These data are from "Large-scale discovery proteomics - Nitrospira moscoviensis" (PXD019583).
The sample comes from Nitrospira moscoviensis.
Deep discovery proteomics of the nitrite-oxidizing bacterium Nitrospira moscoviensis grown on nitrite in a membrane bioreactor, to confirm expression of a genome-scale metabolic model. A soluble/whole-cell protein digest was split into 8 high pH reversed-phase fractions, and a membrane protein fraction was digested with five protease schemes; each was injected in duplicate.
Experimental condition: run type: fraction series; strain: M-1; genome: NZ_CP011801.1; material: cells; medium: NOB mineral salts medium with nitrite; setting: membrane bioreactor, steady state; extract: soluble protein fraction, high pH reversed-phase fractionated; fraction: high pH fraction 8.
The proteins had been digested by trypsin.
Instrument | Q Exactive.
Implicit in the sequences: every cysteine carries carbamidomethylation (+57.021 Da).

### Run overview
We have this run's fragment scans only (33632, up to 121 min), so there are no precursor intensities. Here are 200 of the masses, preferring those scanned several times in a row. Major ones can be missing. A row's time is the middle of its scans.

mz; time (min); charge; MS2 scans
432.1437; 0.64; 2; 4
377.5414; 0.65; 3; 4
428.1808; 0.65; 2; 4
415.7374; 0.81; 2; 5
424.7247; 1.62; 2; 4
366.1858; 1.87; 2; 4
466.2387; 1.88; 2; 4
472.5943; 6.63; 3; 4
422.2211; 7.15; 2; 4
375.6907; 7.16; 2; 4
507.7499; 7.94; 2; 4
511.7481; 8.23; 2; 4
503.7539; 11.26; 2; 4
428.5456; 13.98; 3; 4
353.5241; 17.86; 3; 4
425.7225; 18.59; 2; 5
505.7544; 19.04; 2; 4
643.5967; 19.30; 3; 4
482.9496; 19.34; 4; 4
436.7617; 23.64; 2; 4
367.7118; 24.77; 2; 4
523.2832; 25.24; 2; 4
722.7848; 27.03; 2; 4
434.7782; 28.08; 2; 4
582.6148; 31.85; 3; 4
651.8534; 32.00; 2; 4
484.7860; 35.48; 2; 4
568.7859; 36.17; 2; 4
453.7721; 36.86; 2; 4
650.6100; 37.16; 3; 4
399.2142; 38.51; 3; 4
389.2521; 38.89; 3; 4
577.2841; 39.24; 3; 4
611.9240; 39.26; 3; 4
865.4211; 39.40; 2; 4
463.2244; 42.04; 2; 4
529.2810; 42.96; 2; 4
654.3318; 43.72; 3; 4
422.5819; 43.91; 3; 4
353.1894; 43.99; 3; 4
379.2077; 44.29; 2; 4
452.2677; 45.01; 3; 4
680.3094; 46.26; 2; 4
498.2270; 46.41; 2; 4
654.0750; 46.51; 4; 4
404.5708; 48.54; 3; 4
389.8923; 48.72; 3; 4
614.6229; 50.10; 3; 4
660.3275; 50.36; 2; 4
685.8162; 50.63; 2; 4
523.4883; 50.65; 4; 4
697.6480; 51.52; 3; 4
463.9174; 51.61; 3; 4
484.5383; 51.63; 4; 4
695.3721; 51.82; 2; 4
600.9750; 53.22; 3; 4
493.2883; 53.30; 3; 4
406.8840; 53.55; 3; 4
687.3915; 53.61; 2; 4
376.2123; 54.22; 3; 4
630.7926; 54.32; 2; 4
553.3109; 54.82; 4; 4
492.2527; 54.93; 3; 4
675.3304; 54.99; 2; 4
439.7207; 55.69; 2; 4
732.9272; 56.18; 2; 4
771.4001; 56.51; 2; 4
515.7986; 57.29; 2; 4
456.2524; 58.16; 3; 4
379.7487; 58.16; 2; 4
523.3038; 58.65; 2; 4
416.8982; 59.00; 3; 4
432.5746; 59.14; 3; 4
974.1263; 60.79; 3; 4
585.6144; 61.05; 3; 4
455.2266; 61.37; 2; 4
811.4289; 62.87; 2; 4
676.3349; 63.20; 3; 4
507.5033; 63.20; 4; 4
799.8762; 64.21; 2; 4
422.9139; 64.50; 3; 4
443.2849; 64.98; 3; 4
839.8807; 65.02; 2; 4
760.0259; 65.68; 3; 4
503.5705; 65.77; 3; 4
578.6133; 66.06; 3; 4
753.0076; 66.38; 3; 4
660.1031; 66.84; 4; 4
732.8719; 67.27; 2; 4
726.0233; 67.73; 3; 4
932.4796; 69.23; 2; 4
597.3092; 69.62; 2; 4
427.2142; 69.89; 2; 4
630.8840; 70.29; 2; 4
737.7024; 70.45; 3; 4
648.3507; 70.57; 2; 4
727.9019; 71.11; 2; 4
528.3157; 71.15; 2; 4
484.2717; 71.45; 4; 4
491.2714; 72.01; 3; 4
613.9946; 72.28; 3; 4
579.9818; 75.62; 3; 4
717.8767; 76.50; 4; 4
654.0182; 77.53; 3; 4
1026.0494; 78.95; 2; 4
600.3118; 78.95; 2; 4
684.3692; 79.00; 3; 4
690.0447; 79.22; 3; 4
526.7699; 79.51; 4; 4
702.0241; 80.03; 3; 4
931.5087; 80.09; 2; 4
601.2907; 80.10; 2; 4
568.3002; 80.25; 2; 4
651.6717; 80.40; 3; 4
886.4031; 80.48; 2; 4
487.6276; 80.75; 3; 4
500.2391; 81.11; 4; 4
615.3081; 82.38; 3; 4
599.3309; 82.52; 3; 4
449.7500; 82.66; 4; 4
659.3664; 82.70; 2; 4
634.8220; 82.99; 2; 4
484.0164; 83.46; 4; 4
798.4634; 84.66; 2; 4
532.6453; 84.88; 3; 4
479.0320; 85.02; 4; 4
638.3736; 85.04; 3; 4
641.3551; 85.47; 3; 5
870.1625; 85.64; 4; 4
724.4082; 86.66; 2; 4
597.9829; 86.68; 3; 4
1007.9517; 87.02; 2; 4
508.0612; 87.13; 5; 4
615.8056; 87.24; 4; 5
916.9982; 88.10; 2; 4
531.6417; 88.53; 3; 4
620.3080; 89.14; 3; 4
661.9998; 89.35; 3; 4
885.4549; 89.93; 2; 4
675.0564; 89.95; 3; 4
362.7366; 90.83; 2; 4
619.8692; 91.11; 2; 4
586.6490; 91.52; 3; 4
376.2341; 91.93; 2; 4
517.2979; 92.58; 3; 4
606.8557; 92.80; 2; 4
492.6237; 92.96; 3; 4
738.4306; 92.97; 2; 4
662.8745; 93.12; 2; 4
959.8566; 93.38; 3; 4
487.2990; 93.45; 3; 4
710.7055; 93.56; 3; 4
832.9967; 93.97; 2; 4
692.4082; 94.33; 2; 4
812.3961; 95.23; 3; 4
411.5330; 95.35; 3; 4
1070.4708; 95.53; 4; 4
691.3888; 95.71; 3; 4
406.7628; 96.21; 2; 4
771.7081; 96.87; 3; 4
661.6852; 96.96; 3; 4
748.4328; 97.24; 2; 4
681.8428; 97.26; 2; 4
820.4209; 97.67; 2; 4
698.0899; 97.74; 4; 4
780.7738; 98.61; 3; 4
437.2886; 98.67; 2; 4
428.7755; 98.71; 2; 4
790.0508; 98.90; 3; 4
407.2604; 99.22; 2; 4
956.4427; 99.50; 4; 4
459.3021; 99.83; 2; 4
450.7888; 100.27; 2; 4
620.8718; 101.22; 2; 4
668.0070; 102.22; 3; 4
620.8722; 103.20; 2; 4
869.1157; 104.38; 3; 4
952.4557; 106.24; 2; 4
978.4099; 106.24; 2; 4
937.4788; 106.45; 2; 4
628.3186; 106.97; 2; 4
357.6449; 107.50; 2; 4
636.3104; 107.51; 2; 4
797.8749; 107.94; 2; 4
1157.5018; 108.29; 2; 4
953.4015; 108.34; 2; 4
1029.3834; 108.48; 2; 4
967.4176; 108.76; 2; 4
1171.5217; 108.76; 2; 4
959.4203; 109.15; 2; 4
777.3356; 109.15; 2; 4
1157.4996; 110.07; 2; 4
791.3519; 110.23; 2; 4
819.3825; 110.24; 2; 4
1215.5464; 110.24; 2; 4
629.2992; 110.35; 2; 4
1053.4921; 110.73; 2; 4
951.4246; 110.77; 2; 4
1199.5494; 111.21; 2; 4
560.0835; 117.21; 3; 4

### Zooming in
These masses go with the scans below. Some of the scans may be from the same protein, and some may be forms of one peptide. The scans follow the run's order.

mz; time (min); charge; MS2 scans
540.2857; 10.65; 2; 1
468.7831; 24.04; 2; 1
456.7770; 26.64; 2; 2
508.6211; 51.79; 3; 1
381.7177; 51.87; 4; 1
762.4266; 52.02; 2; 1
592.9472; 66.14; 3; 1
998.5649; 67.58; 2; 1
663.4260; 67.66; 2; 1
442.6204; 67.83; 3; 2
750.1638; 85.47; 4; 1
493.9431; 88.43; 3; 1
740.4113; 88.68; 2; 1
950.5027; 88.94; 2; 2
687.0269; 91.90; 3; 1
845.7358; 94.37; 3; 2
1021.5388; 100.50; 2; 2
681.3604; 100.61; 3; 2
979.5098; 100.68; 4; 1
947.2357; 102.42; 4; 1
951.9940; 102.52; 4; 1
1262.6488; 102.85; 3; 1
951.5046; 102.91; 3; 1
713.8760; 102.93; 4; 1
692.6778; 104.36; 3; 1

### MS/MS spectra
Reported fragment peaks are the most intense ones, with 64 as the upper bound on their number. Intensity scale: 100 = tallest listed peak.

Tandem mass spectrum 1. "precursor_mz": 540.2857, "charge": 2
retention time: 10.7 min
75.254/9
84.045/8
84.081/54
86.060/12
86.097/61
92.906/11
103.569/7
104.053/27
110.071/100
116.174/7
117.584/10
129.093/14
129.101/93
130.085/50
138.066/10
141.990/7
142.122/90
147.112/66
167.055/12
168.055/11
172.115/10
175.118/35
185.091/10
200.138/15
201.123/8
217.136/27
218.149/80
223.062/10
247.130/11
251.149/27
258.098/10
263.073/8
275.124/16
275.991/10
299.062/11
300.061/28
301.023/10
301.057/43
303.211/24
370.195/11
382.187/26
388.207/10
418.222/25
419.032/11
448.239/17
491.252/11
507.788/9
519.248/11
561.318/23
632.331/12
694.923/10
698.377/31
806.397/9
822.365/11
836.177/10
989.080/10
Top candidate: MLHHLTEAK
Est. probability: 0.99
From: Uncharacterized protein (NITMOv2_4591, A0A0K2GJ39)
Explained peaks: 110.071 -> Imm-H, 129.101 -> y(1)-H2O, 218.149 -> y(2), 147.112 -> y(1), 86.097 -> Imm-L/I, 84.081 -> Imm-K-NH3, 130.085 -> y(1)-NH3, 698.377 -> y(6), 251.149 -> int LH, 104.053 -> Imm-M, 217.136 -> a(2), 382.187 -> b(3), 418.222 -> y(7) 2+, 561.318 -> y(5), 448.239 -> y(4), 275.124 -> int HH, 200.138 -> y(2)-H2O, 632.331 -> b(5), 519.248 -> b(4), 491.252 -> a(4), 247.130 -> int HH-CO, 388.207 -> int LHH, 201.123 -> y(2)-NH3, 84.045 -> Imm-E-H2O

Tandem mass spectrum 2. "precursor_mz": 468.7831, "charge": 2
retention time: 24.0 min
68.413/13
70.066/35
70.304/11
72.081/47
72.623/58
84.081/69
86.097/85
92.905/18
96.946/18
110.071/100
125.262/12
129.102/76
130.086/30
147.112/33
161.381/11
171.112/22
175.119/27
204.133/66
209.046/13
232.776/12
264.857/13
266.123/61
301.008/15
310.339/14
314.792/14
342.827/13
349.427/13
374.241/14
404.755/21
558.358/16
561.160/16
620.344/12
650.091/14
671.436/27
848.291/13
Top candidate: AGHLALGIGK
Est. probability: 0.99
From: Pyrophosphate--fructose 6-phosphate 1-phosphotransferase (pfp, A0A0K2GGX4)
Explained peaks: 110.071 -> Imm-H, 86.097 -> Imm-L/I, 129.102 -> y(1)-H2O, 84.081 -> Imm-K-NH3, 204.133 -> y(2), 266.123 -> b(3), 147.112 -> y(1), 130.086 -> y(1)-NH3, 671.436 -> y(7), 171.112 -> int LG, 404.755 -> y(8) 2+, 558.358 -> y(6), 374.241 -> y(4), 620.344 -> b(7)

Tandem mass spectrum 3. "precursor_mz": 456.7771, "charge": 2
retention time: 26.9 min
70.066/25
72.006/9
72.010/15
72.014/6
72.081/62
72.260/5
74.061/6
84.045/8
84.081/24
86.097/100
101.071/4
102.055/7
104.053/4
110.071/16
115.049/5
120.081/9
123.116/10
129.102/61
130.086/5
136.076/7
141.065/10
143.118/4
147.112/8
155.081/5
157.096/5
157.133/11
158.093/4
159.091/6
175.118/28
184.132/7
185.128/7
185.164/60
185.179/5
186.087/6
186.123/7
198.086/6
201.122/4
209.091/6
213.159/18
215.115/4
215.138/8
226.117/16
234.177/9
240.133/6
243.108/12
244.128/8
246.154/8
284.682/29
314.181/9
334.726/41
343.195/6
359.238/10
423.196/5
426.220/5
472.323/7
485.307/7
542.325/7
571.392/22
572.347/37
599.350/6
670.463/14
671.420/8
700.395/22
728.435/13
Top candidate: LVTGGPAGLK
Est. probability: 0.99
From: Uncharacterized protein (NITMOv2_4591, A0A0K2GJ39)
Explained peaks: 86.097 -> Imm-L/I, 72.081 -> Imm-V, 129.102 -> y(1)-H2O, 185.164 -> a(2), 70.066 -> Imm-P, 84.081 -> Imm-K-NH3, 700.395 -> y(8), 213.159 -> b(2), 226.117 -> int GPA, 147.112 -> y(1), 485.307 -> y(5), 542.325 -> y(6), 599.350 -> y(7), 74.061 -> Imm-T, 130.086 -> y(1)-NH3

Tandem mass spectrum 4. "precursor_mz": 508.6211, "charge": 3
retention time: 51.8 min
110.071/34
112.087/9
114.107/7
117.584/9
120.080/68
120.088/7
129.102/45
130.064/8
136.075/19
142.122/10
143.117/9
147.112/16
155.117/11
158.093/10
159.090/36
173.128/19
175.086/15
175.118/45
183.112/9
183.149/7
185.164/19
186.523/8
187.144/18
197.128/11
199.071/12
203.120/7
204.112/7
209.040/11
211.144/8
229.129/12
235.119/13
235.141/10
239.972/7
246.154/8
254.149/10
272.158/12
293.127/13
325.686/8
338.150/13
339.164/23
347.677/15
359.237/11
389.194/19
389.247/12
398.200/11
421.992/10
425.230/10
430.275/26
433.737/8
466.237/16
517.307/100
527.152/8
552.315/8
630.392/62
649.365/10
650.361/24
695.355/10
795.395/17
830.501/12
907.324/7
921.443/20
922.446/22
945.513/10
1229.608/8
Top candidate: KAEHLDTVLSALAR
Est. probability: 0.99
From: Pyrophosphate--fructose 6-phosphate 1-phosphotransferase (pfp, A0A0K2GGX4)
Explained peaks: 517.307 -> y(5), 630.392 -> y(6), 175.118 -> y(1), 110.071 -> Imm-H, 430.275 -> y(4), 339.164 -> b(6)-NH3 2+, 389.194 -> b(7)-H2O 2+, 795.395 -> b(7), 466.237 -> b(4), 347.677 -> b(6) 2+, 229.129 -> y(2)-NH3, 830.501 -> y(8), 272.158 -> int LSA, 398.200 -> b(7) 2+, 359.237 -> y(3), 158.093 -> y(1)-NH3, 254.149 -> int LSA-H2O, 112.087 -> Imm-R-NH3, 183.112 -> b(2)-NH3, 246.154 -> y(2)

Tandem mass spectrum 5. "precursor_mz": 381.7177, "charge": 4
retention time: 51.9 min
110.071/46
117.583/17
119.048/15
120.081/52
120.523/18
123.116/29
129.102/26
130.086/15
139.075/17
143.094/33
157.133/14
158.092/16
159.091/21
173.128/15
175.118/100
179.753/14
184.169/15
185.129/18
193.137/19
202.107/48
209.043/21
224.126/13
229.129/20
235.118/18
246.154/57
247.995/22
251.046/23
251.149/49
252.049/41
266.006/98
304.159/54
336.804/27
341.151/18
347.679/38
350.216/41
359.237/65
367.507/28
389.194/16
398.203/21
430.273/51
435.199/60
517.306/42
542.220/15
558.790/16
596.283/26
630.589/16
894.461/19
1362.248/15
The same neutral mass as scan 4, in a different charge state and at about the same time. Recurring here: that scan's b(6) 2+, b(7) 2+, y(1), y(2), y(3), y(4) and y(5).
Top candidate: KAEHLDTVLSALAR
Est. probability: 0.99
From: Pyrophosphate--fructose 6-phosphate 1-phosphotransferase (pfp, A0A0K2GGX4)
Explained peaks: 175.118 -> y(1), 359.237 -> y(3), 246.154 -> y(2), 430.273 -> y(4), 110.071 -> Imm-H, 517.306 -> y(5), 347.679 -> b(6) 2+, 398.203 -> b(7) 2+, 229.129 -> y(2)-NH3, 894.461 -> b(8), 389.194 -> b(7)-H2O 2+, 158.092 -> y(1)-NH3

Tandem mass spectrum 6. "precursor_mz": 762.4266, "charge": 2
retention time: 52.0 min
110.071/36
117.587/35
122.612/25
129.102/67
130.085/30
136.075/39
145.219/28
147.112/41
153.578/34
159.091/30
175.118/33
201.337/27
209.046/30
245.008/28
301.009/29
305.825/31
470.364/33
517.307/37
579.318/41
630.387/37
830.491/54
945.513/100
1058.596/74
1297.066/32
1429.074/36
The same neutral mass as scan 4, at another charge and at about the same time. The peaks in common include scan 4's y(1), y(5) and y(6).
Top candidate: KAEHLDTVLSALAR
Est. probability: 0.90
From: Pyrophosphate--fructose 6-phosphate 1-phosphotransferase (pfp, A0A0K2GGX4)
Explained peaks: 579.318 -> b(5), 630.387 -> y(6), 517.307 -> y(5), 110.071 -> Imm-H, 175.118 -> y(1)

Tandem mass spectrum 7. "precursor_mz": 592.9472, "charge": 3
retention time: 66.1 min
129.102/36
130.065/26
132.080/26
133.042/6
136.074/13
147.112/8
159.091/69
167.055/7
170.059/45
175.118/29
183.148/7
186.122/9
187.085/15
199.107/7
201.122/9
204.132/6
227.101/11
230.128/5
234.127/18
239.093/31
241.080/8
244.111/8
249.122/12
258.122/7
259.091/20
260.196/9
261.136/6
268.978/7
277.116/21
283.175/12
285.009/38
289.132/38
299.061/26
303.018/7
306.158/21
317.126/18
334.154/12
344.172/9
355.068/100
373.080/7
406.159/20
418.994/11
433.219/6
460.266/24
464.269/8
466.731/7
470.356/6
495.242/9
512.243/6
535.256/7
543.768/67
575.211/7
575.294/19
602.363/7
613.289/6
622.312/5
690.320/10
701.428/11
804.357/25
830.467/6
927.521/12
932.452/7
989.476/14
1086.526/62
Top candidate: WFEEVPGKNDDVWR
Est. probability: 0.99
From: Uncharacterized protein (NITMOv2_4591, A0A0K2GJ39)
Explained peaks: 159.091 -> Imm-W, 543.768 -> y(9) 2+, 1086.526 -> y(9), 175.118 -> y(1), 804.357 -> y(6), 460.266 -> y(3), 306.158 -> a(2), 406.159 -> int FEE, 575.294 -> y(4), 989.476 -> y(8), 334.154 -> b(2), 283.175 -> int PGK, 690.320 -> y(5), 495.242 -> y(8) 2+, 344.172 -> y(2)-NH3, 932.452 -> y(7), 466.731 -> y(7) 2+, 535.256 -> b(9)-H2O 2+, 512.243 -> int PGKND

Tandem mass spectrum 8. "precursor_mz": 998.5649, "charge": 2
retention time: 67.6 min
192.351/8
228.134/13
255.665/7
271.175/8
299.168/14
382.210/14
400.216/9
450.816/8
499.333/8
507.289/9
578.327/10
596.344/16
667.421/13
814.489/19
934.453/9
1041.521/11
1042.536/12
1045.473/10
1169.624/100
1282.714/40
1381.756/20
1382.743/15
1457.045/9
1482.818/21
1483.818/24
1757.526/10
Top candidate: AVGATLTVIPEEFPARPVK isolated at M+1
Est. probability: 0.99
From: Pyrophosphate--fructose 6-phosphate 1-phosphotransferase (pfp, A0A0K2GGX4)
Explained peaks: 1169.624 -> y(10), 1282.714 -> y(11), 1483.818 -> y(13) M+1, 1482.818 -> y(13), 1381.756 -> y(12), 814.489 -> y(7), 596.344 -> b(7)-H2O, 382.210 -> b(5)-H2O, 299.168 -> b(4), 667.421 -> y(6), 228.134 -> b(3), 400.216 -> b(5), 499.333 -> y(4), 271.175 -> a(4)

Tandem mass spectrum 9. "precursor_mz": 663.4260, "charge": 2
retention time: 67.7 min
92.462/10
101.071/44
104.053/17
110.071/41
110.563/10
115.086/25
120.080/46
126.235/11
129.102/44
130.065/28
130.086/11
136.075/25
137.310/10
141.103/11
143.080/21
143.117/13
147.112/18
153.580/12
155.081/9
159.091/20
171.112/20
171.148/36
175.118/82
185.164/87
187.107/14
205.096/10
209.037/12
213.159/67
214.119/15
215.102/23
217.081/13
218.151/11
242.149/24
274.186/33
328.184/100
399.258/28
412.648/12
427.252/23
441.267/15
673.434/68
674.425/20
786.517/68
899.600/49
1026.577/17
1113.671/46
Top candidate: LVDVLLGTVIKR
Est. probability: 0.99
From: Pyrophosphate--fructose 6-phosphate 1-phosphotransferase (pfp, A0A0K2GGX4)
Explained peaks: 328.184 -> b(3), 185.164 -> a(2), 175.118 -> y(1), 786.517 -> y(7), 673.434 -> y(6), 213.159 -> b(2), 899.600 -> y(8), 399.258 -> a(4), 215.102 -> int VD, 427.252 -> b(4), 171.112 -> int LG, 441.267 -> int DVLL, 187.107 -> int VD-CO, 143.117 -> int LG-CO

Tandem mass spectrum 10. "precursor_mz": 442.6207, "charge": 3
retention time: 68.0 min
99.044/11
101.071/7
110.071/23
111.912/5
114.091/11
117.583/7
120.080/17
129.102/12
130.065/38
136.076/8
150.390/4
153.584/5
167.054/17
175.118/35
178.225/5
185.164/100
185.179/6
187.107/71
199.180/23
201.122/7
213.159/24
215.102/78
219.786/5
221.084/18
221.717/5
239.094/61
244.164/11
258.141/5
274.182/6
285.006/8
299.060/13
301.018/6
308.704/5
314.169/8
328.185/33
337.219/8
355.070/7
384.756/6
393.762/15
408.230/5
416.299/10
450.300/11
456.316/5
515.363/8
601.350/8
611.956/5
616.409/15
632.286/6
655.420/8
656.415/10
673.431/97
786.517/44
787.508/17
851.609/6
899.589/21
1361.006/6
The same neutral mass as scan 9, at another charge and at about the same time. Shared peaks include that scan's b(2), b(3), y(1), y(6), y(7) and y(8).
Top candidate: LVDVLLGTVIKR
Est. probability: 0.99
From: Pyrophosphate--fructose 6-phosphate 1-phosphotransferase (pfp, A0A0K2GGX4)
Explained peaks: 185.164 -> a(2), 673.431 -> y(6), 215.102 -> int VD, 187.107 -> int VD-CO, 786.517 -> y(7), 175.118 -> y(1), 328.185 -> b(3), 213.159 -> b(2), 899.589 -> y(8), 393.762 -> y(7) 2+, 616.409 -> y(5), 450.300 -> y(8) 2+, 416.299 -> y(3), 655.420 -> y(6)-H2O, 515.363 -> y(4), 314.169 -> int VDV, 337.219 -> y(6) 2+, 201.122 -> int TV, 384.756 -> y(7)-H2O 2+, 258.141 -> int GTV, 308.704 -> y(5) 2+

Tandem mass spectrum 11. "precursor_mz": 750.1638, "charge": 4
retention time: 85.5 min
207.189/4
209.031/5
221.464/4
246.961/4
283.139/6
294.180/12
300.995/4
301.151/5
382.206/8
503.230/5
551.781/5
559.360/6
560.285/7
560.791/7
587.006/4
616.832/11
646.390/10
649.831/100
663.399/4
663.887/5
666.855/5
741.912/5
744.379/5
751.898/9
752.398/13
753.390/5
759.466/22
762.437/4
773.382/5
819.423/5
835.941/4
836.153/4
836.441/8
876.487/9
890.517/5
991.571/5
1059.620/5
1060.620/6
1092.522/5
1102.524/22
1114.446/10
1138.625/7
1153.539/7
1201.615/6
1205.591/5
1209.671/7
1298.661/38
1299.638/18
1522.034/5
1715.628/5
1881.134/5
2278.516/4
Top candidate: M[Oxidation]NHPRPTVGILVGGGPAPGINSVISAVTIR isolated at M+1
Est. probability: 0.85
From: Pyrophosphate--fructose 6-phosphate 1-phosphotransferase (pfp, A0A0K2GGX4)
Explained peaks: 759.466 -> y(7), 752.398 -> b(15) 2+ M+1, 616.832 -> b(11) 2+, 646.390 -> y(6), 751.898 -> b(15) 2+, 836.441 -> b(17) 2+ M+1, 560.791 -> b(10) 2+ M+1, 560.285 -> b(10) 2+, 559.360 -> y(5), 1060.620 -> y(10) M+1, 551.781 -> b(10)-NH3 2+, 663.887 -> y(13) 2+, 1059.620 -> y(10), 835.941 -> b(17) 2+

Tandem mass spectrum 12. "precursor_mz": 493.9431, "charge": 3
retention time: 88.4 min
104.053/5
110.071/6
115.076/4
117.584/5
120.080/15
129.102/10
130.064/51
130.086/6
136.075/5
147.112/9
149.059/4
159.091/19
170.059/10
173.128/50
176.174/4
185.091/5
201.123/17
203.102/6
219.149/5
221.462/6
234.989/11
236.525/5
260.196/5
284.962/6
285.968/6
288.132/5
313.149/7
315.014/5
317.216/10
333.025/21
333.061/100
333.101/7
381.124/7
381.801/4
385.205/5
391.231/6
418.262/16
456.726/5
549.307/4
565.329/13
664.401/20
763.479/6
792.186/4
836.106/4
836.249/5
Top candidate: SITTQWVVFTGLK
Est. probability: 0.99
From: Uncharacterized protein (NITMOv2_4591, A0A0K2GJ39)
Explained peaks: 173.128 -> a(2), 664.401 -> y(6), 159.091 -> Imm-W, 201.123 -> b(2), 418.262 -> y(4), 120.080 -> Imm-F, 565.329 -> y(5), 129.102 -> y(1)-H2O, 317.216 -> y(3), 147.112 -> y(1), 130.086 -> y(1)-NH3, 260.196 -> y(2), 385.205 -> b(4)-H2O

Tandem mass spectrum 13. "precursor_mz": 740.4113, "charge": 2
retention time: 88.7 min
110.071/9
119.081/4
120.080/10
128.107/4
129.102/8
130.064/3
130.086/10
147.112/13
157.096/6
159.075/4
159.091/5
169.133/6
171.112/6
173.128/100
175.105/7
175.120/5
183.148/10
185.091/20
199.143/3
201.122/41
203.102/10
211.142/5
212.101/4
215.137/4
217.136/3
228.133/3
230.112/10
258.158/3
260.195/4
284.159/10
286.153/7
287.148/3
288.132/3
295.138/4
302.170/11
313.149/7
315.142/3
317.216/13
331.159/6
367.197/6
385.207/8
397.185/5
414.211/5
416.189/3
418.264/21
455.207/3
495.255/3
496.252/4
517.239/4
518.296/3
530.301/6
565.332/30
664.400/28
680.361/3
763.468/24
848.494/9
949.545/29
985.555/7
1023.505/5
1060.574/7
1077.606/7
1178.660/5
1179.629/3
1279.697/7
The same neutral mass as scan 12, at another charge and at about the same time. The peaks in common include scan 12's b(2), y(1), y(2), y(3), y(4), y(5) and y(6).
Top candidate: SITTQWVVFTGLK
Est. probability: 0.99
From: Uncharacterized protein (NITMOv2_4591, A0A0K2GJ39)
Explained peaks: 173.128 -> a(2), 201.122 -> b(2), 565.332 -> y(5), 949.545 -> y(8), 664.400 -> y(6), 763.468 -> y(7), 418.264 -> y(4), 185.091 -> int TT-H2O, 317.216 -> y(3), 147.112 -> y(1), 302.170 -> b(3), 230.112 -> int TQ, 130.086 -> y(1)-NH3, 203.102 -> int TT, 284.159 -> b(3)-H2O, 120.080 -> Imm-F, 385.207 -> b(4)-H2O, 129.102 -> y(1)-H2O, 313.149 -> int TTQ-H2O, 1077.606 -> y(9), 175.105 -> int TT-CO, 1060.574 -> y(9)-NH3, 286.153 -> int WV, 1279.697 -> y(11), 331.159 -> int TTQ, 530.301 -> y(9)-H2O 2+, 171.112 -> int GL, 1178.660 -> y(10), 159.091 -> Imm-W, 414.211 -> int QWV, 159.075 -> int TG, 517.239 -> int TTQW, 260.195 -> y(2), 212.101 -> int TQ-H2O, 215.137 -> int IT, 416.189 -> int TQW, 315.142 -> int QW, 199.143 -> int VV, 287.148 -> int QW-CO, 258.158 -> int WV-CO

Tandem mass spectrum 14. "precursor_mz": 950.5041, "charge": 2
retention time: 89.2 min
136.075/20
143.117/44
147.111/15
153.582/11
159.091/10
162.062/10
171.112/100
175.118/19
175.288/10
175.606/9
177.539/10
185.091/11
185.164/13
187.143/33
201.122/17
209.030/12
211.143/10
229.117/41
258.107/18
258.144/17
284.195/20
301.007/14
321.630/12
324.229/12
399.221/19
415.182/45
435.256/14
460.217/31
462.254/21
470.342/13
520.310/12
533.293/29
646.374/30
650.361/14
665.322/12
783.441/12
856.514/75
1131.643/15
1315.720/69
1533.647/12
Top candidate: AVLDADPSFQPILASVEK
Est. probability: 0.99
From: Uncharacterized protein (NITMOv2_4591, A0A0K2GJ39)
Explained peaks: 171.112 -> b(2), 856.514 -> y(8), 1315.720 -> y(12), 415.182 -> int LDAD, 143.117 -> a(2), 229.117 -> int LD, 460.217 -> int PSFQ, 646.374 -> y(6), 533.293 -> y(5), 462.254 -> y(4), 284.195 -> b(3), 399.221 -> b(4), 258.144 -> y(2)-H2O, 201.122 -> int LD-CO, 147.111 -> y(1), 1131.643 -> y(10), 324.229 -> int PIL, 185.091 -> int PS, 211.143 -> int PI

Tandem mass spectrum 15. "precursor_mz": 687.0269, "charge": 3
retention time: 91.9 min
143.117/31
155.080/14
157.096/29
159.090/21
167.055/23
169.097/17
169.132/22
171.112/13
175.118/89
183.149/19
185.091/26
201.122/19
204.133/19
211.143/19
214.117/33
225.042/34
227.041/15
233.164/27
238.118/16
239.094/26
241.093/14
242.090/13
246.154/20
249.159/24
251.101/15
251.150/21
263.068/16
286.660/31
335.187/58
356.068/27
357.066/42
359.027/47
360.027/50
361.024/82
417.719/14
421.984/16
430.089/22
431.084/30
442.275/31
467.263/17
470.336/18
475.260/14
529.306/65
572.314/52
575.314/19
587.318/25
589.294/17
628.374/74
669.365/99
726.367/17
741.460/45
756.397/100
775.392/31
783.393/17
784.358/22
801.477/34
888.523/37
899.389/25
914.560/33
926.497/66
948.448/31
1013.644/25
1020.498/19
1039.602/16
Top candidate: LPASAFVM[Oxidation]DALGISPPGSGVR isolated at M+1
Est. probability: 0.99
From: Uncharacterized protein (NITMOv2_4591, A0A0K2GJ39)
Explained peaks: 756.397 -> y(8), 669.365 -> y(7), 175.118 -> y(1), 926.497 -> y(10), 335.187 -> y(7) 2+, 572.314 -> y(6), 948.448 -> b(9), 286.660 -> y(6) 2+, 587.318 -> b(6), 183.149 -> a(2), 211.143 -> b(2), 475.260 -> y(5)

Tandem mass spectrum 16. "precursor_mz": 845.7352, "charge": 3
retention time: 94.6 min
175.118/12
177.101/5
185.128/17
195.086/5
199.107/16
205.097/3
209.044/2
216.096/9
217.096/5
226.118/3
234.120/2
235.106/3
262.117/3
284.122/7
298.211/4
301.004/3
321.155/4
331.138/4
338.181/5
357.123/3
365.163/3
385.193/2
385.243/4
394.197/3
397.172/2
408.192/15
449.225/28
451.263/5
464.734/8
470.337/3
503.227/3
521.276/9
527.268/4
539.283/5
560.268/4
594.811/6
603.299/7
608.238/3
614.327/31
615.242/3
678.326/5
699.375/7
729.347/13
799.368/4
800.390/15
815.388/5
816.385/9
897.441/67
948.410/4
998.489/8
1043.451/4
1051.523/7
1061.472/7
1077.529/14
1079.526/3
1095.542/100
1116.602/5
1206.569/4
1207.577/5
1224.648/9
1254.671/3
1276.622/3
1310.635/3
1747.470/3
Top candidate: LALSNGMEM[Oxidation]GGFSQPTPADYLYR isolated at M+1
Est. probability: 0.85
From: Uncharacterized protein (NITMOv2_4591, A0A0K2GJ39)
Explained peaks: 1095.542 -> y(9), 897.441 -> y(7), 614.327 -> y(4), 449.225 -> y(7) 2+, 185.128 -> b(2), 199.107 -> int PT, 800.390 -> y(6), 1077.529 -> y(9)-H2O, 729.347 -> y(5), 175.118 -> y(1), 816.385 -> b(8), 216.096 -> int SQ, 998.489 -> y(8), 603.299 -> y(10)-H2O 2+, 284.122 -> int PAD, 338.181 -> y(2), 177.101 -> int GF-CO, 451.263 -> y(3), 217.096 -> int FS-H2O, 1207.577 -> y(10)-NH3 M+1, 539.283 -> b(6)-NH3, 321.155 -> y(2)-NH3, 560.268 -> int PADYL, 385.243 -> b(4), 1206.569 -> y(10)-NH3, 298.211 -> b(3), 799.368 -> b(8)-NH3, 1310.635 -> y(11), 205.097 -> int GF, 262.117 -> int GGF, 235.106 -> int FS, 226.118 -> int QP

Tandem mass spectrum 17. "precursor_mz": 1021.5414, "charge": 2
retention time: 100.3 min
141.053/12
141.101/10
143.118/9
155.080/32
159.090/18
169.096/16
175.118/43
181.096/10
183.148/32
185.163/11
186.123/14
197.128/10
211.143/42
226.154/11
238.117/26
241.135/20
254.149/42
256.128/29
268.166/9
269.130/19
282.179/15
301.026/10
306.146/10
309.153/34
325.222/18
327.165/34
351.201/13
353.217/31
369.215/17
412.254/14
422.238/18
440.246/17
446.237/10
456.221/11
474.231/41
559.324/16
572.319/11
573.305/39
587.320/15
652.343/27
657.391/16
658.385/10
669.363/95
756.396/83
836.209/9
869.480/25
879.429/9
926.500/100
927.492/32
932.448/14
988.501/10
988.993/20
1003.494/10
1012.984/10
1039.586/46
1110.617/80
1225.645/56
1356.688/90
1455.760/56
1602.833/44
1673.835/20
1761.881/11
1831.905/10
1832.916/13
Top candidate: LPASAFVMDALGISPPGSGVR
Est. probability: 0.99
From: Uncharacterized protein (NITMOv2_4591, A0A0K2GJ39)
Explained peaks: 926.500 -> y(10), 669.363 -> y(7), 1356.688 -> y(14), 756.396 -> y(8), 1110.617 -> y(12), 1455.760 -> y(15), 1225.645 -> y(13), 1039.586 -> y(11), 1602.833 -> y(16), 175.118 -> y(1), 211.143 -> b(2), 474.231 -> int PASAF, 327.165 -> int PASA, 183.148 -> a(2), 155.080 -> int PG, 256.128 -> int PAS, 652.343 -> y(7)-NH3, 238.117 -> int PAS-H2O, 869.480 -> y(9), 1673.835 -> y(17), 422.238 -> b(5)-H2O, 440.246 -> b(5), 369.215 -> b(4), 169.096 -> int PA, 559.324 -> a(6), 587.320 -> b(6), 282.179 -> b(3), 932.448 -> b(9), 412.254 -> a(5), 351.201 -> b(4)-H2O, 1832.916 -> y(19) M+1, 572.319 -> y(6), 306.146 -> int SAF, 1831.905 -> y(19), 1003.494 -> b(10), 141.101 -> int PA-CO

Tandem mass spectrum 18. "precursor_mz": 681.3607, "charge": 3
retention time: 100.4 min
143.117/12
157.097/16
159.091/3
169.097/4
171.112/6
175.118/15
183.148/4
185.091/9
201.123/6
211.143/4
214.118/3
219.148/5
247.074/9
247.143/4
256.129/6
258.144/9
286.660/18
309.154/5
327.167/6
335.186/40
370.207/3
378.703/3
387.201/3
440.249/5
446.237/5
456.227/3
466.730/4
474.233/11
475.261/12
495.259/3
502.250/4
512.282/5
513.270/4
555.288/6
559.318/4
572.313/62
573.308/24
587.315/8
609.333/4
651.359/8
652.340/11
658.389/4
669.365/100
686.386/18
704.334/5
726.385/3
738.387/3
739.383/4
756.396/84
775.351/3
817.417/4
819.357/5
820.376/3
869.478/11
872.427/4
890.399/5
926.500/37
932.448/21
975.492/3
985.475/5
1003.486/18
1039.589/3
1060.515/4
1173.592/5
Same neutral mass as scan 17, in a different charge state and at about the same time. Recurring here: scan 17's b(10), y(1), y(6), y(7), y(8), y(9), y(10) and y(11).
Top candidate: LPASAFVMDALGISPPGSGVR
Est. probability: 0.99
From: Uncharacterized protein (NITMOv2_4591, A0A0K2GJ39)
Explained peaks: 669.365 -> y(7), 756.396 -> y(8), 572.313 -> y(6), 335.186 -> y(7) 2+, 926.500 -> y(10), 932.448 -> b(9), 1003.486 -> b(10), 686.386 -> b(7), 286.660 -> y(6) 2+, 157.097 -> int GV, 175.118 -> y(1), 475.261 -> y(5), 143.117 -> int LG-CO, 652.340 -> y(7)-NH3, 474.233 -> int PASAF, 869.478 -> y(9), 185.091 -> int SP, 247.074 -> int MD, 258.144 -> int GIS, 587.315 -> b(6), 651.359 -> y(7)-H2O, 327.167 -> int PASA, 171.112 -> int LG, 201.123 -> int IS, 256.129 -> int PAS, 555.288 -> y(6)-NH3, 219.148 -> int FV-CO, 1173.592 -> b(12), 440.249 -> b(5), 985.475 -> b(10)-H2O, 817.417 -> b(8), 211.143 -> b(2), 183.148 -> a(2), 247.143 -> int FV, 169.097 -> int PA, 658.389 -> a(7), 559.318 -> a(6), 975.492 -> a(10), 1039.589 -> y(11), 738.387 -> y(8)-H2O, 378.703 -> y(8) 2+

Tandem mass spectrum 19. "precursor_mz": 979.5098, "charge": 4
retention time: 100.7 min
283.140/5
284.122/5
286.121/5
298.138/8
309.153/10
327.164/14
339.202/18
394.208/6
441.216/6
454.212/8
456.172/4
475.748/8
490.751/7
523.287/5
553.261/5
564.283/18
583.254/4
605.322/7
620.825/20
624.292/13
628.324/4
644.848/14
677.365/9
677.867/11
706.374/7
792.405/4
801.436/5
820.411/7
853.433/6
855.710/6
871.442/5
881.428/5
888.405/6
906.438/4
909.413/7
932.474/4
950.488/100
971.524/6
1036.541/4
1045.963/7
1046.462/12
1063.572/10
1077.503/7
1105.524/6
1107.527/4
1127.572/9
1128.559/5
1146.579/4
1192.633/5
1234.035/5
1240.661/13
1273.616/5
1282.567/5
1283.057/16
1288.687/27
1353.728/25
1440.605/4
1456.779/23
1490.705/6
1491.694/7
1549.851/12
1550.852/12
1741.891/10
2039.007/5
Top candidate: KHGFPGDAAVFLLPVPTQPEAPGMPAPQIPFTTEISR isolated at M+1
Est. probability: 0.90
From: Uncharacterized protein (NITMOv2_4591, A0A0K2GJ39)
Explained peaks: 950.488 -> y(8), 1288.687 -> y(11), 1353.728 -> b(13), 1456.779 -> y(13), 620.825 -> b(12) 2+, 564.283 -> b(11) 2+, 339.202 -> int PQI, 644.848 -> y(11) 2+, 327.164 -> int PTQ, 1240.661 -> b(12), 1550.852 -> b(15) M+1, 1549.851 -> b(15), 677.867 -> b(13) 2+ M+1, 1063.572 -> y(9), 1741.891 -> y(16), 309.153 -> int PTQ-H2O, 677.365 -> b(13) 2+, 1127.572 -> b(11), 298.138 -> int PEA, 475.748 -> y(8) 2+, 454.212 -> int PGMPA, 490.751 -> b(10) 2+, 706.374 -> y(6), 605.322 -> y(5), 394.208 -> int PAPQ, 441.216 -> b(9) 2+, 853.433 -> y(7), 2039.007 -> y(19), 286.121 -> int PGM, 881.428 -> b(9), 553.261 -> int PTQPE, 523.287 -> y(9)-H2O 2+, 871.442 -> y(16) 2+, 583.254 -> int PEAPGM, 932.474 -> y(8)-H2O

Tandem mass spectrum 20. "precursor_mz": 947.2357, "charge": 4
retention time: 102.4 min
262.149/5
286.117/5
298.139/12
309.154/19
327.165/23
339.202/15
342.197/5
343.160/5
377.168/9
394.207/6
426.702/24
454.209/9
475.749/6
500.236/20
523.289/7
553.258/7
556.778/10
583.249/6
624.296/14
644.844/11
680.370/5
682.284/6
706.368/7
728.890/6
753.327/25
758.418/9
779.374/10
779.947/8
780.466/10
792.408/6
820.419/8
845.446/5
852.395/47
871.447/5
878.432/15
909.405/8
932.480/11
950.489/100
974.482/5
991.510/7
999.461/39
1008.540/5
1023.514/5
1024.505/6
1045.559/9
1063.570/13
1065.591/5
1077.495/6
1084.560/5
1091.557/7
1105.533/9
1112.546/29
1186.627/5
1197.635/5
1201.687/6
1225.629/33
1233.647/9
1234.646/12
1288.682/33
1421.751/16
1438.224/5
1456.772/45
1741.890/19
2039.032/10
Top candidate: HGFPGDAAVFLLPVPTQPEAPGMPAPQIPFTTEISR
Est. probability: 0.90
From: Uncharacterized protein (NITMOv2_4591, A0A0K2GJ39)
Explained peaks: 950.489 -> y(8), 852.395 -> b(9), 1456.772 -> y(13), 999.461 -> b(10), 1225.629 -> b(12), 1288.682 -> y(11), 1112.546 -> b(11), 753.327 -> b(8), 426.702 -> b(9) 2+, 327.165 -> int PTQ, 500.236 -> b(10) 2+, 1741.890 -> y(16), 309.154 -> int PTQ-H2O, 1421.751 -> b(14), 339.202 -> int PQI, 624.296 -> int PTQPEA, 1063.570 -> y(9), 298.139 -> int PEA, 644.844 -> y(11) 2+, 932.480 -> y(8)-H2O, 2039.032 -> y(19), 556.778 -> b(11) 2+, 1045.559 -> y(9)-H2O, 454.209 -> int PGMPA, 377.168 -> b(8) 2+, 553.258 -> int PTQPE, 523.289 -> y(9)-H2O 2+, 706.368 -> y(6), 728.890 -> y(13) 2+, 394.207 -> int PAPQ, 583.249 -> int PEAPGM, 475.749 -> y(8) 2+, 682.284 -> b(7), 1197.635 -> a(12), 262.149 -> y(2), 871.447 -> y(16) 2+, 680.370 -> y(12) 2+

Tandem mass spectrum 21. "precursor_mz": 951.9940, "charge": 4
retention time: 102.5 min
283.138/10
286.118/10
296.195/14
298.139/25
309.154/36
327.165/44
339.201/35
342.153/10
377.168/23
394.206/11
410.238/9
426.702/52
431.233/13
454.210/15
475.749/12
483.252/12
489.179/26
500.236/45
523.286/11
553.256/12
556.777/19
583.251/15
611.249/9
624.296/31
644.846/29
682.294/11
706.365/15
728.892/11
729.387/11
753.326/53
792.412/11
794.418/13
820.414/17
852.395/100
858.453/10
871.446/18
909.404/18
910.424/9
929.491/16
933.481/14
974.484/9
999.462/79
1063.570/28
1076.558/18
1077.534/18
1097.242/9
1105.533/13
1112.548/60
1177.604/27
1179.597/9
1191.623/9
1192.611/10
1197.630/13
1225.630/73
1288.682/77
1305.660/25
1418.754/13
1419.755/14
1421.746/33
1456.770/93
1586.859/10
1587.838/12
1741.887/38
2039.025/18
Top candidate: HGFPGDAAVFLLPVP[Oxidation]TQPEAPGMPAPQIPFTTEISR isolated at M+3
Est. probability: 0.45
Other possibilities: HGFPGDAAVFLLPVPTQP[Oxidation]EAPGMPAPQIPFTTEISR isolated at M+3 (0.25); HGFPGDAAVFLLPVPTQPEAPGM[Oxidation]PAPQIPFTTEISR isolated at M+3 (0.10)
From: Uncharacterized protein (NITMOv2_4591, A0A0K2GJ39)
Explained peaks for the leading candidate: 852.395 -> b(9), 1456.770 -> y(13), 999.462 -> b(10), 1288.682 -> y(11), 1225.630 -> b(12), 1112.548 -> b(11), 753.326 -> b(8), 426.702 -> b(9) 2+, 500.236 -> b(10) 2+, 327.165 -> int TQP, 1741.887 -> y(16), 309.154 -> int TQP-H2O, 339.201 -> int PQI, 1421.746 -> b(14), 644.846 -> y(11) 2+, 1063.570 -> y(9), 298.139 -> int PEA, 377.168 -> b(8) 2+, 556.777 -> b(11) 2+, 871.446 -> y(16) 2+, 2039.025 -> y(19), 583.251 -> int PEAPGM, 454.210 -> int PGMPA, 706.365 -> y(6), 794.418 -> y(14) 2+, 1197.630 -> a(12), 475.749 -> y(8) 2+, 729.387 -> y(13) 2+ M+1, 394.206 -> int PAPQ, 682.294 -> b(7), 523.286 -> y(9)-H2O 2+, 728.892 -> y(13) 2+, 342.153 -> b(3), 286.118 -> int PGM, 611.249 -> b(6), 410.238 -> int APQI, 1191.623 -> y(10)

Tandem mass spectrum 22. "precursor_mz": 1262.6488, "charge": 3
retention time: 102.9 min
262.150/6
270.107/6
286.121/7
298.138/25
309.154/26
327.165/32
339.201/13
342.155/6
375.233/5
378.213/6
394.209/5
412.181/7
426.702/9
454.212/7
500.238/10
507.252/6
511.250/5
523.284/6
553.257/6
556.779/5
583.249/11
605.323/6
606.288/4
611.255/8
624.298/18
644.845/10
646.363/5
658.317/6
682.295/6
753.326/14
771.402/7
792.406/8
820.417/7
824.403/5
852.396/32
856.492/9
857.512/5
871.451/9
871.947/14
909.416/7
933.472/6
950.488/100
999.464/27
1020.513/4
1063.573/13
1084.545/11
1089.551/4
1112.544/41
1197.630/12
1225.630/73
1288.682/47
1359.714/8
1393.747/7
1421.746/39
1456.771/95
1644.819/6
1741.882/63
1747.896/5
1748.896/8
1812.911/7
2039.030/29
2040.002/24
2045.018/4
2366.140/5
The same neutral mass as scan 20, in a different charge state and at about the same time. Recurring here: scan 20's y(8), y(9), y(11), y(11) 2+, y(13), y(16), y(16) 2+ and y(19).
Top candidate: HGFPGDAAVFLLPVPTQPEAPGMPAPQIPFTTEISR
Est. probability: 0.99
From: Uncharacterized protein (NITMOv2_4591, A0A0K2GJ39)
Explained peaks: 950.488 -> y(8), 1456.771 -> y(13), 1225.630 -> b(12), 1741.882 -> y(16), 1288.682 -> y(11), 1112.544 -> b(11), 1421.746 -> b(14), 852.396 -> b(9), 327.165 -> int PTQ, 2039.030 -> y(19), 999.464 -> b(10), 309.154 -> int PTQ-H2O, 298.138 -> int PEA, 624.298 -> int PTQPEA, 753.326 -> b(8), 871.947 -> y(16) 2+ M+1, 1063.573 -> y(9), 339.201 -> int PQI, 1197.630 -> a(12), 1084.545 -> a(11), 583.249 -> int PEAPGM, 644.845 -> y(11) 2+, 500.238 -> b(10) 2+, 871.451 -> y(16) 2+, 426.702 -> b(9) 2+, 1748.896 -> b(17) M+1, 1359.714 -> y(12), 611.255 -> b(6), 454.212 -> int PGMPA, 286.121 -> int PGM, 1812.911 -> y(17), 1393.747 -> a(14), 412.181 -> int PGDAA, 523.284 -> y(9)-H2O 2+, 553.257 -> int PTQPE, 342.155 -> b(3), 605.323 -> y(5), 270.107 -> int PGD, 262.150 -> y(2), 933.472 -> y(8)-NH3, 1644.819 -> y(15), 682.295 -> b(7), 511.250 -> int PGDAAV, 375.233 -> y(3), 824.403 -> a(9), 394.209 -> int PAPQ, 1747.896 -> b(17), 556.779 -> b(11) 2+, 2045.018 -> b(20)

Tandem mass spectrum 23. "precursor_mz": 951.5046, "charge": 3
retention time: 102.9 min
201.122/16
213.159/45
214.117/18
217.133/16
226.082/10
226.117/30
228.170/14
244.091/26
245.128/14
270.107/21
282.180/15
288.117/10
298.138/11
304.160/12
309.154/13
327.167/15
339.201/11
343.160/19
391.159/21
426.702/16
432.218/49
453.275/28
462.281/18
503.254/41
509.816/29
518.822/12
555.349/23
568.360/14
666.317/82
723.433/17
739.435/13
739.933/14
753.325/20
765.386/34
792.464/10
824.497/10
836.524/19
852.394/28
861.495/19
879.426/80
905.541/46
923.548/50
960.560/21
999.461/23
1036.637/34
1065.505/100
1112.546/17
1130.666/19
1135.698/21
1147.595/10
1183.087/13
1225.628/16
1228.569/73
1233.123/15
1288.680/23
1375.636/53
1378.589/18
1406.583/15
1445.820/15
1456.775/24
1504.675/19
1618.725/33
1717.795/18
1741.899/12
Top candidate: LVVKDPALSLVVNEFYWNVYAGAER
Est. probability: 0.99
From: Uncharacterized protein (NITMOv2_4591, A0A0K2GJ39)
Explained peaks: 1065.505 -> y(9), 666.317 -> y(6), 879.426 -> y(8), 1228.569 -> y(10), 1375.636 -> y(11), 923.548 -> b(9), 432.218 -> y(4), 905.541 -> b(9)-H2O, 213.159 -> b(2), 503.254 -> y(5), 765.386 -> y(7), 1036.637 -> b(10), 1618.725 -> y(13), 509.816 -> b(10)-H2O 2+, 453.275 -> b(9)-H2O 2+, 244.091 -> int NE, 555.349 -> b(5), 391.159 -> int NEF, 1135.698 -> b(11), 343.160 -> int VNE, 836.524 -> b(8), 1504.675 -> y(12), 214.117 -> int VN, 462.281 -> b(9) 2+, 1717.795 -> y(14), 723.433 -> b(7), 201.122 -> int LS, 282.180 -> int PAL, 228.170 -> int VK, 568.360 -> b(11) 2+, 739.933 -> b(14) 2+ M+1, 739.435 -> b(14) 2+, 304.160 -> y(2), 518.822 -> b(10) 2+, 226.082 -> int NE-H2O

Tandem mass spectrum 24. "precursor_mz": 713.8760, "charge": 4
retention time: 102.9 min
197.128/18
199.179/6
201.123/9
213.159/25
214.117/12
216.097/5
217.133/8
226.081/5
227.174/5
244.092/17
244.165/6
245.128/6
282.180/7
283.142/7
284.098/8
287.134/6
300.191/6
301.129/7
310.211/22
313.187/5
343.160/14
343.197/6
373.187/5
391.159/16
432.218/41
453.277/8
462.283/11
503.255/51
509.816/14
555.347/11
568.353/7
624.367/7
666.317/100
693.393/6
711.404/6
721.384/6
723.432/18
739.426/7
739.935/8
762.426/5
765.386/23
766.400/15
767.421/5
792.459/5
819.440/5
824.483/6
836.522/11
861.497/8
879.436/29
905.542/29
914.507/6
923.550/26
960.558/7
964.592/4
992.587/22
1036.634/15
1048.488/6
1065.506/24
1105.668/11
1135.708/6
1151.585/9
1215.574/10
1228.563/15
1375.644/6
Same neutral mass as scan 23, at another charge and at about the same time. The peaks in common include that scan's y(4), y(5), y(6), y(7), y(8), y(9), y(10) and y(11).
Top candidate: LVVKDPALSLVVNEFYWNVYAGAER
Est. probability: 0.99
From: Uncharacterized protein (NITMOv2_4591, A0A0K2GJ39)
Explained peaks: 666.317 -> y(6), 503.255 -> y(5), 432.218 -> y(4), 879.436 -> y(8), 905.542 -> b(9)-H2O, 923.550 -> b(9), 213.159 -> b(2), 1065.506 -> y(9), 765.386 -> y(7), 723.432 -> b(7), 244.092 -> int NE, 391.159 -> int NEF, 1228.563 -> y(10), 1036.634 -> b(10), 343.160 -> int VNE, 509.816 -> b(10)-H2O 2+, 214.117 -> int VN, 836.522 -> b(8), 555.347 -> b(5), 462.283 -> b(9) 2+, 201.123 -> int LS, 453.277 -> b(9)-H2O 2+, 568.353 -> b(11) 2+, 739.426 -> b(14) 2+, 282.180 -> int PAL, 301.129 -> int WN, 1135.708 -> b(11), 1375.644 -> y(11), 1048.488 -> y(9)-NH3, 287.134 -> y(2)-NH3, 300.191 -> int SLV, 343.197 -> int VKD, 226.081 -> int NE-H2O, 313.187 -> int VVN, 216.097 -> int NE-CO

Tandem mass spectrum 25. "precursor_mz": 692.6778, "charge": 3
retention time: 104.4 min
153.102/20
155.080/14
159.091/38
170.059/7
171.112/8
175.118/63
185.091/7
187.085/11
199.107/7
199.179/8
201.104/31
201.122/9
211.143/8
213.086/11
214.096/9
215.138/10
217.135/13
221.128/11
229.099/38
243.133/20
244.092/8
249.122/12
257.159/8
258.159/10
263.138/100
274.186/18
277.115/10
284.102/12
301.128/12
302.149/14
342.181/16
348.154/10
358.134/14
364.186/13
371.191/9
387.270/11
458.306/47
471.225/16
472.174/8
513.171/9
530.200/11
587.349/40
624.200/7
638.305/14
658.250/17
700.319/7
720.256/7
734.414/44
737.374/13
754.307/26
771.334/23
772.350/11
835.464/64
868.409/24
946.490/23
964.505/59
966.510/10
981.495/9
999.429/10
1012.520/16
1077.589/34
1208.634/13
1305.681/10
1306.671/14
Top candidate: WNNDQLPMIETFEALVR
Est. probability: 0.99
From: Uncharacterized protein (NITMOv2_4591, A0A0K2GJ39)
Explained peaks: 835.464 -> y(7), 175.118 -> y(1), 964.505 -> y(8), 458.306 -> y(4), 734.414 -> y(6), 587.349 -> y(5), 159.091 -> Imm-W, 229.099 -> int PM, 1077.589 -> y(9), 201.104 -> int PM-CO, 754.307 -> b(6)-NH3, 771.334 -> b(6), 946.490 -> y(8)-H2O, 243.133 -> int IE, 274.186 -> y(2), 658.250 -> b(5), 471.225 -> int PMIE, 342.181 -> int LPM, 358.134 -> int NDQ, 1208.634 -> y(10), 284.102 -> b(2)-NH3, 301.128 -> b(2), 249.122 -> int TF, 221.128 -> int TF-CO, 387.270 -> y(3), 530.200 -> b(4), 277.115 -> int FE, 215.138 -> int IE-CO, 348.154 -> int FEA, 1305.681 -> y(11), 999.429 -> b(8), 513.171 -> b(4)-NH3, 257.159 -> y(2)-NH3, 244.092 -> int DQ, 211.143 -> int LP, 472.174 -> int NNDQ

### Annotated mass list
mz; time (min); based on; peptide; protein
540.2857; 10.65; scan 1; MLHHLTEAK; Uncharacterized protein (A0A0K2GJ39)
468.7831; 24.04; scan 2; AGHLALGIGK; pfp
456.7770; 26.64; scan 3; LVTGGPAGLK; Uncharacterized protein (A0A0K2GJ39)
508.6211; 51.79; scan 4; KAEHLDTVLSALAR; pfp
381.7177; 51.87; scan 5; KAEHLDTVLSALAR; pfp
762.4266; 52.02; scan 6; KAEHLDTVLSALAR; pfp
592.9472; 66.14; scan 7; WFEEVPGKNDDVWR; Uncharacterized protein (A0A0K2GJ39)
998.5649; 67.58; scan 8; AVGATLTVIPEEFPARPVK isolated at M+1; pfp
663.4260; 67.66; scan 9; LVDVLLGTVIKR; pfp
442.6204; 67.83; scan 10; LVDVLLGTVIKR; pfp
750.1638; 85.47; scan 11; M[Oxidation]NHPRPTVGILVGGGPAPGINSVISAVTIR isolated at M+1; pfp
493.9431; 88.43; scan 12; SITTQWVVFTGLK; Uncharacterized protein (A0A0K2GJ39)
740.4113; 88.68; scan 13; SITTQWVVFTGLK; Uncharacterized protein (A0A0K2GJ39)
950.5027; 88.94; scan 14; AVLDADPSFQPILASVEK; Uncharacterized protein (A0A0K2GJ39)
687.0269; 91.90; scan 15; LPASAFVM[Oxidation]DALGISPPGSGVR isolated at M+1; Uncharacterized protein (A0A0K2GJ39)
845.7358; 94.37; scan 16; LALSNGMEM[Oxidation]GGFSQPTPADYLYR isolated at M+1; Uncharacterized protein (A0A0K2GJ39)
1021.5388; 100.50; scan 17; LPASAFVMDALGISPPGSGVR; Uncharacterized protein (A0A0K2GJ39)
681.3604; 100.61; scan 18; LPASAFVMDALGISPPGSGVR; Uncharacterized protein (A0A0K2GJ39)
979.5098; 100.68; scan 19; KHGFPGDAAVFLLPVPTQPEAPGMPAPQIPFTTEISR isolated at M+1; Uncharacterized protein (A0A0K2GJ39)
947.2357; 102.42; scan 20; HGFPGDAAVFLLPVPTQPEAPGMPAPQIPFTTEISR; Uncharacterized protein (A0A0K2GJ39)
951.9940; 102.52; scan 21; HGFPGDAAVFLLPVP[Oxidation]TQPEAPGMPAPQIPFTTEISR isolated at M+3 (site uncertain); Uncharacterized protein (A0A0K2GJ39)
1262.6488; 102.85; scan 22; HGFPGDAAVFLLPVPTQPEAPGMPAPQIPFTTEISR; Uncharacterized protein (A0A0K2GJ39)
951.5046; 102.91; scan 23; LVVKDPALSLVVNEFYWNVYAGAER; Uncharacterized protein (A0A0K2GJ39)
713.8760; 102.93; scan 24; LVVKDPALSLVVNEFYWNVYAGAER; Uncharacterized protein (A0A0K2GJ39)
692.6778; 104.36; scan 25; WNNDQLPMIETFEALVR; Uncharacterized protein (A0A0K2GJ39)

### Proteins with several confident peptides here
- Scans 1, 3, 7, 12, 13, 14, 15, 16, 17, 18, 19, 20, 21, 22, 23, 24 and 25: 11 peptides of Uncharacterized protein (NITMOv2_4591, A0A0K2GJ39). These scans cover residues 75-84, 136-156, 222-271, 344-391, 419-435, 514-522, 524-537 and 547-564 of its 566 residues.
- Scans 2, 4, 5, 6, 8, 9, 10 and 11: 5 peptides of Pyrophosphate--fructose 6-phosphate 1-phosphotransferase (pfp, A0A0K2GGX4). These scans cover residues 1-30, 85-98, 185-213 and 217-228 of its 416 residues.